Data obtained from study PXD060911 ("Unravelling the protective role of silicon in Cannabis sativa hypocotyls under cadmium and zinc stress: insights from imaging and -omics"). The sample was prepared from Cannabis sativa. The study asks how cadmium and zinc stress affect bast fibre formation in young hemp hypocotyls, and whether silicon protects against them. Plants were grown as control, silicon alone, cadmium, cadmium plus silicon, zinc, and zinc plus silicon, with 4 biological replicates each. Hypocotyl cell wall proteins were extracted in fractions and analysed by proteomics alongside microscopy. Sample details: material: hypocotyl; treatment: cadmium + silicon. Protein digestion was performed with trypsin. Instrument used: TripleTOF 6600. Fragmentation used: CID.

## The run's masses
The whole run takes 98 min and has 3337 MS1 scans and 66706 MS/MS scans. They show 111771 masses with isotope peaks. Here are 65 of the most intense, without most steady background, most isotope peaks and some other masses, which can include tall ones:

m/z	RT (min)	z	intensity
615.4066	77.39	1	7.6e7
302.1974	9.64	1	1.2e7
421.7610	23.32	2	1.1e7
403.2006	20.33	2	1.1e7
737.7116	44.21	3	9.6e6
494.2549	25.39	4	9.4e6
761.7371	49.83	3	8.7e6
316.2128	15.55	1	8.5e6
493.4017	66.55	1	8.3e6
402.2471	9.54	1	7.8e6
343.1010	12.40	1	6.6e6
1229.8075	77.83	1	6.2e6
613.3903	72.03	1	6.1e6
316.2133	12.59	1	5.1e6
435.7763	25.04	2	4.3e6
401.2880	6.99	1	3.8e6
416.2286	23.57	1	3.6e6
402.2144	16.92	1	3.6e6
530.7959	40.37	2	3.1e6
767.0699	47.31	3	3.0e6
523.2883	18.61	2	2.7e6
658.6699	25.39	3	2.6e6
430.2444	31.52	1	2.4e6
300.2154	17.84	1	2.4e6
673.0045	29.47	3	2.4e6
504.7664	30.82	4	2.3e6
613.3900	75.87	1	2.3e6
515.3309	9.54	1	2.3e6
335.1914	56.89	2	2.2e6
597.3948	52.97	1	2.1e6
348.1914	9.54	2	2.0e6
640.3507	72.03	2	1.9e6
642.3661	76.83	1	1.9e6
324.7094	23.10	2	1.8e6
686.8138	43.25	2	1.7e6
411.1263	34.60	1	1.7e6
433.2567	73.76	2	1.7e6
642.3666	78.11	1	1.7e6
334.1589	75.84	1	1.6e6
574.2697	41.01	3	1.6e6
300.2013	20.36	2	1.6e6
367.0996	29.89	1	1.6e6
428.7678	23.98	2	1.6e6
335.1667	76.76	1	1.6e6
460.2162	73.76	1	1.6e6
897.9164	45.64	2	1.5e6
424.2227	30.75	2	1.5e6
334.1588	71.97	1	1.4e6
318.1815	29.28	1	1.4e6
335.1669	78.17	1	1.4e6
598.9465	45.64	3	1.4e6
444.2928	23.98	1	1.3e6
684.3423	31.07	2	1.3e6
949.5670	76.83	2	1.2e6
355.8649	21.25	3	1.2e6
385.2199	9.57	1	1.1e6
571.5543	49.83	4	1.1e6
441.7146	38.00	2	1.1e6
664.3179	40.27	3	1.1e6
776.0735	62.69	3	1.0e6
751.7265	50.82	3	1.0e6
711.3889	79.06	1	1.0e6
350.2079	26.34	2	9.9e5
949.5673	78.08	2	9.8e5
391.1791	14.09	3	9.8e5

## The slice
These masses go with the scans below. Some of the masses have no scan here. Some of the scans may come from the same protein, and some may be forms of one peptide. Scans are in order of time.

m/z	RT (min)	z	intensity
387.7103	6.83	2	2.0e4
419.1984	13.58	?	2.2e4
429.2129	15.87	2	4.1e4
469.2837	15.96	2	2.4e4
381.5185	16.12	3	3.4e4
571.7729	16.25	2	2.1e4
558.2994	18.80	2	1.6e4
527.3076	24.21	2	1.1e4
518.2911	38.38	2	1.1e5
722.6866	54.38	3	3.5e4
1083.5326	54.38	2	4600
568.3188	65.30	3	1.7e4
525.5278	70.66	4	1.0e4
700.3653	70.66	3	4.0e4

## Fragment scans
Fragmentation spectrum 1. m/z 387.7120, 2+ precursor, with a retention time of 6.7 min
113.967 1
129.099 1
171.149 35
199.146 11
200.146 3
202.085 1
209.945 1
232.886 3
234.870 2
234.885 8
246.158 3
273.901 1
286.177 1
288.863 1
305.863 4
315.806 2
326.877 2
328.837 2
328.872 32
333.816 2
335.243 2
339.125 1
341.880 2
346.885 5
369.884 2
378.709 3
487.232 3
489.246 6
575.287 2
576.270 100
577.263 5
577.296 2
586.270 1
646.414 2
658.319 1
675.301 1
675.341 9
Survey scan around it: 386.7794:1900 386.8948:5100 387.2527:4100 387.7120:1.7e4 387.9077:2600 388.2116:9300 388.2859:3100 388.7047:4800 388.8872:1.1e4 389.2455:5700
Fragment assignments:
- y(2)+, 246.158
- y(4)+, 489.246
- y(5)+, 576.270
- y(6)+, 675.341
- b(2)+, 199.146
- b(3)+, 286.177
- y(6)-NH3+, 658.319
- a(2)+, 171.149
- precursor-H2O++, 378.709
- int. SN, 202.085
Hits: {"VVSNEAR": "toss-up, 50%"}
Protein: Fibronectin type III-like domain-containing protein (A0A803Q8X3), if the peptide is right

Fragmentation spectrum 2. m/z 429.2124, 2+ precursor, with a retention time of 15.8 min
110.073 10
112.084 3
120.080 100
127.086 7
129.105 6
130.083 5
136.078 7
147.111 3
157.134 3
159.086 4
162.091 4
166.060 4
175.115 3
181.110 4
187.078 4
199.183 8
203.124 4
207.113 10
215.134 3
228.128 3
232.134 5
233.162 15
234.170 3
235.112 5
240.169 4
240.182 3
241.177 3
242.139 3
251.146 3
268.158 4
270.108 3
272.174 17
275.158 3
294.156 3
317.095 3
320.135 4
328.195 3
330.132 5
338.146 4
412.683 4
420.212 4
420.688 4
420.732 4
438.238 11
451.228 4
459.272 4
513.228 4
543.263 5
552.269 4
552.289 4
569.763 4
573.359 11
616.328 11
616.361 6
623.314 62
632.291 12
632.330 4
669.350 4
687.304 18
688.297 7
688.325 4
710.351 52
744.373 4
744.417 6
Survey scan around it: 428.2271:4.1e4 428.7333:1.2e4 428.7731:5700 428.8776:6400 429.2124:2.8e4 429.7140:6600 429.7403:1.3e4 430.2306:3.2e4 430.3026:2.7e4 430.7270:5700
Fragment assignments:
- y(1)+, 147.111
- y(4)+, 438.238
- y(5)+, 552.269
- y(6)+, 623.314
- y(7)+, 710.351
- b(2)+, 235.112
- a(2)+, 207.113
- precursor-H2O++, 420.212
- imm. F, 120.080
- imm. Y, 136.078
Hits: {"FSANYGAK": "very likely, 95%"}
Protein: Glutathione reductase (A0A803Q2R4)

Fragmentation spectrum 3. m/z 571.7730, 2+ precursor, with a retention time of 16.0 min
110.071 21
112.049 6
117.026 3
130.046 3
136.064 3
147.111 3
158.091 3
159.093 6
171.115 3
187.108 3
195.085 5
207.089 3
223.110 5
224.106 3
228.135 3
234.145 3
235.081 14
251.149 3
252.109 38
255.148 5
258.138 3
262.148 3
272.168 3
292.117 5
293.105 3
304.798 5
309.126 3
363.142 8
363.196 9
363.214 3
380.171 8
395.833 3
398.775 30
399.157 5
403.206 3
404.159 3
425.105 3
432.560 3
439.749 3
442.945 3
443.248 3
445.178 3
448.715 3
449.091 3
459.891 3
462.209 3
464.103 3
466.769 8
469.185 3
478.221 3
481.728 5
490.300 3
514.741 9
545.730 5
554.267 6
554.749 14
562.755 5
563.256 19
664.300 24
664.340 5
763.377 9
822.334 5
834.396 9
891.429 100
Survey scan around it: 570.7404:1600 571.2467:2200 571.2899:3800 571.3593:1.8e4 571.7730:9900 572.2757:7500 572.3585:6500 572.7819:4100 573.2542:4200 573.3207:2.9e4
Fragment assignments:
- y(2)+, 262.148
- y(3)+, 363.196
- y(4)+, 478.221
- y(5)+, 664.300
- y(6)+, 763.377
- y(7)+, 834.396
- y(8)+, 891.429
- y(9)++, 514.741
- b(2)+, 252.109
- b(3)+, 309.126
- b(4)+, 380.171
- y(1)-NH3+, 158.091
- b(2)-NH3+, 235.081
- b(4)-NH3+, 363.142
- b(5)-NH3+, 462.209
- precursor-H2O++, 562.755
- precursor-NH3++, 563.256
- int. HG, 195.085
- int. GAV, 228.135
- imm. H, 110.071
- imm. W, 159.093
Hits: {"NHGAVWDTSR": "near certain, 99%"}
Protein: Expansin-like A2 (LOC115702055, A0A803NQX9)

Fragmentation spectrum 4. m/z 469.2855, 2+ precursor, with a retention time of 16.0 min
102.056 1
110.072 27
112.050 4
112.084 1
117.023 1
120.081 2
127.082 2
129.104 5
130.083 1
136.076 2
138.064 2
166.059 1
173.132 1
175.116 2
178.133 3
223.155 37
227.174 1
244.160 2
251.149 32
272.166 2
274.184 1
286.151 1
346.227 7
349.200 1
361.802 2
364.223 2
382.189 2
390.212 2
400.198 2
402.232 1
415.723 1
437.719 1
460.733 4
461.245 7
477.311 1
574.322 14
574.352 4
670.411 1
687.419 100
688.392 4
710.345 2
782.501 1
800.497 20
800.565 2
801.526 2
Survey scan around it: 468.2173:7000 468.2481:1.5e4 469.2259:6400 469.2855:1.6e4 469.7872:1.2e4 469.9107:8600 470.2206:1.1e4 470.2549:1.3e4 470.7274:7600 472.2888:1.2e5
Fragment assignments:
- y(1)+, 175.116
- y(4)+, 390.212
- y(5)+, 461.245
- y(6)+, 574.322
- y(7)+, 687.419
- y(8)+, 800.497
- b(2)+, 251.149
- b(4)+, 477.311
- y(8)-H2O+, 782.501
- b(3)-H2O+, 346.227
- a(2)+, 223.155
- int. IL, 227.174
- imm. H, 110.072
Hits: {"HILIATGGR": "near certain, 99%"}
Protein: Glutathione reductase (A0A803Q2R4)

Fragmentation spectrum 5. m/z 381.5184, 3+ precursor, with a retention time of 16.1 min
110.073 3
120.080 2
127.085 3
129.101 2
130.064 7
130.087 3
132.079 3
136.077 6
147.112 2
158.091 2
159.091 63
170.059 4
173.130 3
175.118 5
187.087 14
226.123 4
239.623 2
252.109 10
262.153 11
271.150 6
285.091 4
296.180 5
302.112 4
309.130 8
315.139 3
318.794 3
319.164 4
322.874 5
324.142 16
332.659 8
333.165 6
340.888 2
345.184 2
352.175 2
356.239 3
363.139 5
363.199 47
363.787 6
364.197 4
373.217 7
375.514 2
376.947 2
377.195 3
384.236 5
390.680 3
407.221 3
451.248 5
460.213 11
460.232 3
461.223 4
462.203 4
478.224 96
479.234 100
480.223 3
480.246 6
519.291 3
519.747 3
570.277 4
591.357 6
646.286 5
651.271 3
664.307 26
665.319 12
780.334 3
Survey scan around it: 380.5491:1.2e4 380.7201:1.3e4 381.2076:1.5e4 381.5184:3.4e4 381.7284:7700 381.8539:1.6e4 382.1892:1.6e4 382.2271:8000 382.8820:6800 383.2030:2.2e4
The same neutral mass as scan 3, in a different charge state and at about the same time. Shared peaks include that scan's b(2)+, b(3)+, y(2)+, y(3)+, y(4)+ and y(5)+.
Fragment assignments:
- y(1)+, 175.118
- y(2)+, 262.153
- y(3)+, 363.199
- y(4)+, 478.224
- y(5)+, 664.307
- y(5)++, 332.659
- b(2)+, 252.109
- b(3)+, 309.130
- b(5)+, 479.234
- b(6)+, 665.319
- b(6)++, 333.165
- b(7)+, 780.334
- b(7)++, 390.680
- y(1)-NH3+, 158.091
- y(3)-H2O+, 345.184
- y(4)-H2O+, 460.213
- y(5)-H2O+, 646.286
- y(5)-NH3++, 324.142
- b(4)-NH3+, 363.139
- b(5)-H2O+, 461.223
- b(5)-NH3+, 462.203
- precursor-H2O+++, 375.514
- int. WD, 302.112
- imm. H, 110.073
- imm. W, 159.091
Hits: {"NHGAVWDTSR": "near certain, 99%"}
Protein: Expansin-like A2 (LOC115702055, A0A803NQX9)

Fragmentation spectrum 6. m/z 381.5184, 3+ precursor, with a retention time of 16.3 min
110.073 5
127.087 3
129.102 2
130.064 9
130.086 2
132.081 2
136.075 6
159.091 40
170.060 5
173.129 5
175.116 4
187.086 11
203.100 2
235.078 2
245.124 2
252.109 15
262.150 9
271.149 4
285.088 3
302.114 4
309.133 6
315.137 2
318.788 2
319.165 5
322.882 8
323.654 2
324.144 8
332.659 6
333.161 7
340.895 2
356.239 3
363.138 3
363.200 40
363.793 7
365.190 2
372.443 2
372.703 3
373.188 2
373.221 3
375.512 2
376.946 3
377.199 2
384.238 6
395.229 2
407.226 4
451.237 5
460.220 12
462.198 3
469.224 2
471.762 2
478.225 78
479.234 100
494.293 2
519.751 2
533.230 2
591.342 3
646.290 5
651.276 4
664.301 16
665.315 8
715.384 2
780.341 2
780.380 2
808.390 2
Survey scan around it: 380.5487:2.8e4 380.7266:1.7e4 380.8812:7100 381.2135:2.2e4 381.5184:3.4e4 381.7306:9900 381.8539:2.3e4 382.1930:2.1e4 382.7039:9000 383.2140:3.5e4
Same precursor as scan 5 and at about the same time. Shared peaks include that scan's b(6)++, b(7)+, y(1)+, y(2)+, y(3)+, y(4)+, y(5)+ and y(5)++.
Fragment assignments:
- y(1)+, 175.116
- y(2)+, 262.150
- y(3)+, 363.200
- y(4)+, 478.225
- y(5)+, 664.301
- y(5)++, 332.659
- b(2)+, 252.109
- b(3)+, 309.133
- b(5)+, 479.234
- b(6)+, 665.315
- b(6)++, 333.161
- b(7)+, 780.341
- y(2)-NH3+, 245.124
- y(4)-H2O+, 460.220
- y(5)-H2O+, 646.290
- y(5)-H2O++, 323.654
- y(5)-NH3++, 324.144
- y(6)-H2O++, 373.188
- b(4)-NH3+, 363.138
- precursor-H2O+++, 375.512
- int. WD, 302.114
- int. HGAV, 365.190
- imm. H, 110.073
- imm. W, 159.091
Hits: {"NHGAVWDTSR": "near certain, 99%"}
Protein: Expansin-like A2 (LOC115702055, A0A803NQX9)

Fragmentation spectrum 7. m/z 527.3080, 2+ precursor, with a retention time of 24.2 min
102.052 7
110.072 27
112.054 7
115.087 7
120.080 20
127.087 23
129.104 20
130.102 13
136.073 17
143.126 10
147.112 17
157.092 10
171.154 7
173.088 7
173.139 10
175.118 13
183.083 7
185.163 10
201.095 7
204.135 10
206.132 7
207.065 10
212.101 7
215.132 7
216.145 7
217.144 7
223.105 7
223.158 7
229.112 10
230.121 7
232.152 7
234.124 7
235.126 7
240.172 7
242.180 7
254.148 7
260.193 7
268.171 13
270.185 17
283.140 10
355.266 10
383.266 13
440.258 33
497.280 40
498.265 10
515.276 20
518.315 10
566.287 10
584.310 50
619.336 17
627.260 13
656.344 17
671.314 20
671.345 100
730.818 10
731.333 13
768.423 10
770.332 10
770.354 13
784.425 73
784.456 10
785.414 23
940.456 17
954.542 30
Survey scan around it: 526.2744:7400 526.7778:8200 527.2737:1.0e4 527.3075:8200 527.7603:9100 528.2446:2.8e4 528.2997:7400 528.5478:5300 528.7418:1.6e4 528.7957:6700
Fragment assignments:
- y(1)+, 175.118
- y(4)+, 440.258
- y(5)+, 497.280
- y(6)+, 584.310
- y(7)+, 671.345
- y(8)+, 784.425
- y(10)+, 954.542
- b(3)+, 270.185
- b(4)+, 383.266
- a(2)+, 129.104
- a(4)+, 355.266
Hits: {"VGLISSGPPAR": "near certain, 99%"}
Protein: Aminomethyltransferase, mitochondrial (G4B88_022685, A0A7J6HWG2)

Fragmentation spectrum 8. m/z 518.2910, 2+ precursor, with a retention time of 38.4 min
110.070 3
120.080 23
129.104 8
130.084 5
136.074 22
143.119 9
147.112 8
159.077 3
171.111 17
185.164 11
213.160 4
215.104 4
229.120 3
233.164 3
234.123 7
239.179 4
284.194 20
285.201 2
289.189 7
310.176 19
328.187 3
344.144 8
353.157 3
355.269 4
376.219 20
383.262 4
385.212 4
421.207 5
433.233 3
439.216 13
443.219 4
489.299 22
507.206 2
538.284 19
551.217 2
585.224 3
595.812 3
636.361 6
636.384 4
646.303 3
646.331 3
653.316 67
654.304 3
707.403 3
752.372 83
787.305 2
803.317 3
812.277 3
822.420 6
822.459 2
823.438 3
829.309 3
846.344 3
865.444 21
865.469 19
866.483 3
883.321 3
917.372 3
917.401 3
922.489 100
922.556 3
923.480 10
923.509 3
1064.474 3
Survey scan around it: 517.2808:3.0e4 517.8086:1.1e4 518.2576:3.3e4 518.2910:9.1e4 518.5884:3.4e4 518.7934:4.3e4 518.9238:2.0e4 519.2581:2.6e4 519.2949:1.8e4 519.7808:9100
Fragment assignments:
- y(1)+, 147.112
- y(2)+, 310.176
- y(3)+, 439.216
- y(4)+, 538.284
- y(5)+, 653.316
- y(6)+, 752.372
- y(7)+, 865.469
- y(7)++, 433.233
- y(8)+, 922.489
- b(2)+, 171.111
- b(3)+, 284.194
- b(4)+, 383.262
- y(1)-NH3+, 130.084
- y(3)-H2O+, 421.207
- a(2)+, 143.119
- a(4)+, 355.269
- int. LV-CO, 185.164
- int. LV, 213.160
- int. LVD, 328.187
- int. DVE, 344.144
- int. DVEY, 507.206
- imm. Y, 136.074
Hits: {"LGLVDVEYK": "near certain, 99%"}
Protein: Expansin-like A2 (LOC115702055, A0A803NQX9)

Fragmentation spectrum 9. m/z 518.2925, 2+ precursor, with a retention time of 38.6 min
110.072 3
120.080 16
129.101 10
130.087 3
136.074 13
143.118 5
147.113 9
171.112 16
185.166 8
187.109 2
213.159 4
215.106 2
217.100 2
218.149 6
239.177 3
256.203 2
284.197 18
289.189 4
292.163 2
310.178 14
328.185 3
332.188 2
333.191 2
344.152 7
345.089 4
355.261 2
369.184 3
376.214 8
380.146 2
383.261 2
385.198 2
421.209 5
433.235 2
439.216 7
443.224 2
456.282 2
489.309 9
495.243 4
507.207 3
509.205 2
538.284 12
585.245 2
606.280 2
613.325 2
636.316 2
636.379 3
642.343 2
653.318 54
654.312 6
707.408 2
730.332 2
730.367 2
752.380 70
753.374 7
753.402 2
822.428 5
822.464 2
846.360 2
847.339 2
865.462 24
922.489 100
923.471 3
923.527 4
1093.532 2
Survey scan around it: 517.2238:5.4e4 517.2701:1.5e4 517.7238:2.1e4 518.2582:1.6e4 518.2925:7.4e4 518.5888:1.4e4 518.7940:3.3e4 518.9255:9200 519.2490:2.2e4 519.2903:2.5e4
Same precursor as scan 8 and at about the same time. The peaks in common include scan 8's y(2)+, y(3)+, y(4)+, y(5)+, y(6)+, y(7)+, y(7)++ and y(8)+.
Fragment assignments:
- y(1)+, 147.113
- y(2)+, 310.178
- y(3)+, 439.216
- y(4)+, 538.284
- y(5)+, 653.318
- y(6)+, 752.380
- y(7)+, 865.462
- y(7)++, 433.235
- y(8)+, 922.489
- b(2)+, 171.112
- b(3)+, 284.197
- b(4)+, 383.261
- y(1)-H2O+, 129.101
- y(1)-NH3+, 130.087
- y(2)-H2O+, 292.163
- y(3)-H2O+, 421.209
- a(2)+, 143.118
- a(3)+, 256.203
- int. LV-CO, 185.166
- int. LV, 213.159
- int. LVD, 328.185
- int. DVEY, 507.207
- imm. Y, 136.074
Hits: {"LGLVDVEYK": "near certain, 99%"}
Protein: Expansin-like A2 (LOC115702055, A0A803NQX9)

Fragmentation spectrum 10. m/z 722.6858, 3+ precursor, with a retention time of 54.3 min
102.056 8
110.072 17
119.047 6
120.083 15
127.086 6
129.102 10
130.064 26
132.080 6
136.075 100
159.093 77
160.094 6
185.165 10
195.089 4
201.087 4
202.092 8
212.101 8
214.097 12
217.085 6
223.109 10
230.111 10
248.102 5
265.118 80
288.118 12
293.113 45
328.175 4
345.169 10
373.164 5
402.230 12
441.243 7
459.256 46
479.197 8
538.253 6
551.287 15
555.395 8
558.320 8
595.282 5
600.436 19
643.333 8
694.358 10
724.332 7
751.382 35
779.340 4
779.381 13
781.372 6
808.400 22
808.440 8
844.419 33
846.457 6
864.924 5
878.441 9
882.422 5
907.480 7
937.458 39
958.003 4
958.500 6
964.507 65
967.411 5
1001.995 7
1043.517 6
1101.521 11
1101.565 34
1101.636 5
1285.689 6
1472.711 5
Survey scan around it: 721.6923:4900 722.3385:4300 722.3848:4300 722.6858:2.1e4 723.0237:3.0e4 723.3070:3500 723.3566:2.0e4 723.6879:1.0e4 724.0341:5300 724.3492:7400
Fragment assignments:
- y(4)+, 402.230
- y(5)+, 459.256
- y(6)+, 558.320
- y(9)+, 907.480
- y(10)+, 964.507
- y(11)+, 1101.565
- y(11)++, 551.287
- y(13)+, 1285.689
- y(15)++, 751.382
- y(16)++, 844.419
- y(17)++, 937.458
- y(18)++, 1001.995
- b(2)+, 293.113
- b(3)+, 479.197
- y(1)-H2O+, 129.102
- y(5)-H2O+, 441.243
- a(2)+, 265.118
- int. HG, 195.089
- int. EA, 201.087
- int. GPG, 212.101
- int. SEA, 288.118
- int. WW-CO, 345.169
- int. WW, 373.164
- imm. E, 102.056
- imm. H, 110.072
- imm. Y, 136.075
- imm. W, 159.093
Hits: {"YEWWSEALHGVSYVGPGTK": "near certain, 99%"}
Protein: Fibronectin type III-like domain-containing protein (A0A803Q8X3)

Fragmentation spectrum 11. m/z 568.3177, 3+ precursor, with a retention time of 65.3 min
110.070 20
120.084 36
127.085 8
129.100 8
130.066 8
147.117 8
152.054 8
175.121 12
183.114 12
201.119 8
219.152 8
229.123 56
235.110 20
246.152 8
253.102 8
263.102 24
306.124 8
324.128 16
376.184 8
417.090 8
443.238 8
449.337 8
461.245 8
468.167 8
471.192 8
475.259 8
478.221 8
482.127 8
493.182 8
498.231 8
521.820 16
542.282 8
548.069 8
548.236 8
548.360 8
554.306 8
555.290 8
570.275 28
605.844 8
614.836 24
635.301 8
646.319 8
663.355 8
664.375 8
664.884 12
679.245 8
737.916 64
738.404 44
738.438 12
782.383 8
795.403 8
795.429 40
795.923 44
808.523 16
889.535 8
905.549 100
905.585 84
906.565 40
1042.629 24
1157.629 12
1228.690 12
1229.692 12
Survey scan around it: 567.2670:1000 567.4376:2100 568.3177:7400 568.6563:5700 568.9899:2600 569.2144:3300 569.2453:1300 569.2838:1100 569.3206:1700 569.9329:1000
Fragment assignments:
- y(1)+, 175.121
- y(4)+, 548.360
- y(6)+, 808.523
- y(7)+, 905.549
- y(8)+, 1042.629
- y(8)++, 521.820
- y(9)+, 1157.629
- y(10)+, 1228.690
- y(10)++, 614.836
- y(11)++, 664.375
- y(12)++, 737.916
- y(13)++, 795.429
- b(3)+, 376.184
- b(4)+, 475.259
- y(10)-H2O++, 605.844
- a(2)+, 201.119
- imm. H, 110.070
- y(13)++ M+1, 795.923
- y(10)+ M+1, 1229.692
Hits: {"IDFVADHPFLFLIR": "near certain, 99%"}
Protein: Serpin domain-containing protein (G4B88_024361, A0A7J6H5H4)

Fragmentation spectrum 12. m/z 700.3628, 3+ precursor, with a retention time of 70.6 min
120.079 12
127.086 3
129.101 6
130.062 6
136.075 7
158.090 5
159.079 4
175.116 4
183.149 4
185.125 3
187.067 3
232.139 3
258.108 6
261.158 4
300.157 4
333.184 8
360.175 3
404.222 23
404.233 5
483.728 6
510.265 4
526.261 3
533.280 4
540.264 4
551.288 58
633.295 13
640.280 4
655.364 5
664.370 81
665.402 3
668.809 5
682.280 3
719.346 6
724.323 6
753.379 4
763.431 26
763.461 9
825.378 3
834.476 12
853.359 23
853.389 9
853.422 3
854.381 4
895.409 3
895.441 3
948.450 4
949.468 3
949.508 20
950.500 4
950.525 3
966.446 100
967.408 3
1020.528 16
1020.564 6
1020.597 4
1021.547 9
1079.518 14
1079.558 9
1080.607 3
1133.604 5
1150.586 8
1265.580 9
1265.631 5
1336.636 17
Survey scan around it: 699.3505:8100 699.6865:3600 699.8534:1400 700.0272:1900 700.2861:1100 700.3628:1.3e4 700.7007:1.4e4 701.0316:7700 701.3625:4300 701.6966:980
Fragment assignments:
- y(1)+, 175.116
- y(2)+, 232.139
- y(3)+, 333.184
- y(4)+, 404.222
- y(5)+, 551.288
- y(6)+, 664.370
- y(7)+, 763.431
- y(8)+, 834.476
- y(9)+, 949.508
- y(10)+, 1020.564
- y(11)+, 1133.604
- b(2)+, 185.125
- b(7)+, 724.323
- b(8)+, 853.359
- b(9)+, 966.446
- b(9)++, 483.728
- b(10)+, 1079.518
- b(10)++, 540.264
- b(11)+, 1150.586
- b(12)+, 1265.580
- b(12)++, 633.295
- b(13)+, 1336.636
- b(13)++, 668.809
- y(1)-NH3+, 158.090
- y(5)-H2O+, 533.280
- y(18)-NH3++, 949.468
- b(9)-H2O+, 948.450
- int. ADA, 258.108
- int. LF, 261.158
- imm. F, 120.079
Hits: {"AITDHGEELIADAVLFATGR": "near certain, 99%"}
Protein: Glutathione reductase (A0A803Q2R4)

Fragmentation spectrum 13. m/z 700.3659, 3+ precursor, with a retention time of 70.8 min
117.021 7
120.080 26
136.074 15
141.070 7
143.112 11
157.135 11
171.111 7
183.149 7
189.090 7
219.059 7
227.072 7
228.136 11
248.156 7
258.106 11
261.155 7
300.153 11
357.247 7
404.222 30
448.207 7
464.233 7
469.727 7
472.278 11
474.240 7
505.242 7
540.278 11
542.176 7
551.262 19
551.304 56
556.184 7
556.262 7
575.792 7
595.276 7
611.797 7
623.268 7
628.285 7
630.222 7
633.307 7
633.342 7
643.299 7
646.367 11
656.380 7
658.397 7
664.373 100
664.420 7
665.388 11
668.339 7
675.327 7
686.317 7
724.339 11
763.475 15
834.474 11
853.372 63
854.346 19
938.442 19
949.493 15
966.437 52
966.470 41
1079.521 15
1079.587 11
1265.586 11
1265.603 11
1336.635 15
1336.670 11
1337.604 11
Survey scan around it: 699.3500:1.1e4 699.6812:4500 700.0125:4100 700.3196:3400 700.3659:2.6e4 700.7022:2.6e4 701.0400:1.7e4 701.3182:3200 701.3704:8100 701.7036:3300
The same precursor as scan 12 and at about the same time. Shared peaks include that scan's b(10)++, b(12)+, b(12)++, b(13)+, y(4)+, y(6)+, y(8)+ and y(9)+.
Fragment assignments:
- y(4)+, 404.222
- y(5)+, 551.304
- y(6)+, 664.373
- y(8)+, 834.474
- y(9)+, 949.493
- b(6)+, 595.276
- b(7)+, 724.339
- b(8)+, 853.372
- b(9)+, 966.437
- b(10)+, 1079.521
- b(10)++, 540.278
- b(11)++, 575.792
- b(12)+, 1265.603
- b(12)++, 633.307
- b(13)+, 1336.635
- y(6)-H2O+, 646.367
- a(2)+, 157.135
- int. AV, 171.111
- int. ADA, 258.106
- int. IAD, 300.153
- imm. F, 120.080
Hits: {"AITDHGEELIADAVLFATGR": "near certain, 99%"}
Protein: Glutathione reductase (A0A803Q2R4)

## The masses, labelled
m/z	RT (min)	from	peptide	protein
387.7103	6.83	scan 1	VVSNEAR (uncertain)	Fibronectin type III-like domain-containing protein (A0A803Q8X3), if the peptide is right
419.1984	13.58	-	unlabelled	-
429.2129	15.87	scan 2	FSANYGAK	Glutathione reductase (A0A803Q2R4)
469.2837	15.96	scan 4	HILIATGGR	Glutathione reductase (A0A803Q2R4)
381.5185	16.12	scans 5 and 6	NHGAVWDTSR	Expansin-like A2 (A0A803NQX9)
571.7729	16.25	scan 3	NHGAVWDTSR	Expansin-like A2 (A0A803NQX9)
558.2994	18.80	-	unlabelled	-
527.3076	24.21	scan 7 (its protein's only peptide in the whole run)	VGLISSGPPAR	Aminomethyltransferase, mitochondrial (A0A7J6HWG2) (rests on one peptide)
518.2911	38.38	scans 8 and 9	LGLVDVEYK	Expansin-like A2 (A0A803NQX9)
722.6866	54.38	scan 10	YEWWSEALHGVSYVGPGTK	Fibronectin type III-like domain-containing protein (A0A803Q8X3)
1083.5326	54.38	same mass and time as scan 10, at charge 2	YEWWSEALHGVSYVGPGTK	Fibronectin type III-like domain-containing protein (A0A803Q8X3)
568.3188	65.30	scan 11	IDFVADHPFLFLIR	Serpin domain-containing protein (A0A7J6H5H4)
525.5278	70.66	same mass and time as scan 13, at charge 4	AITDHGEELIADAVLFATGR	Glutathione reductase (A0A803Q2R4)
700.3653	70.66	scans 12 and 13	AITDHGEELIADAVLFATGR	Glutathione reductase (A0A803Q2R4)

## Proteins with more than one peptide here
- Scans 2, 4, 12 and 13: 3 peptides of Glutathione reductase (A0A803Q2R4). These scans cover residues 40-47, 167-175 and 276-295 of its 502 residues.
- Scans 3, 5, 6, 8 and 9: 2 peptides of Expansin-like A2 (LOC115702055, A0A803NQX9). These scans cover residues 126-134 and 193-202 of its 263 residues.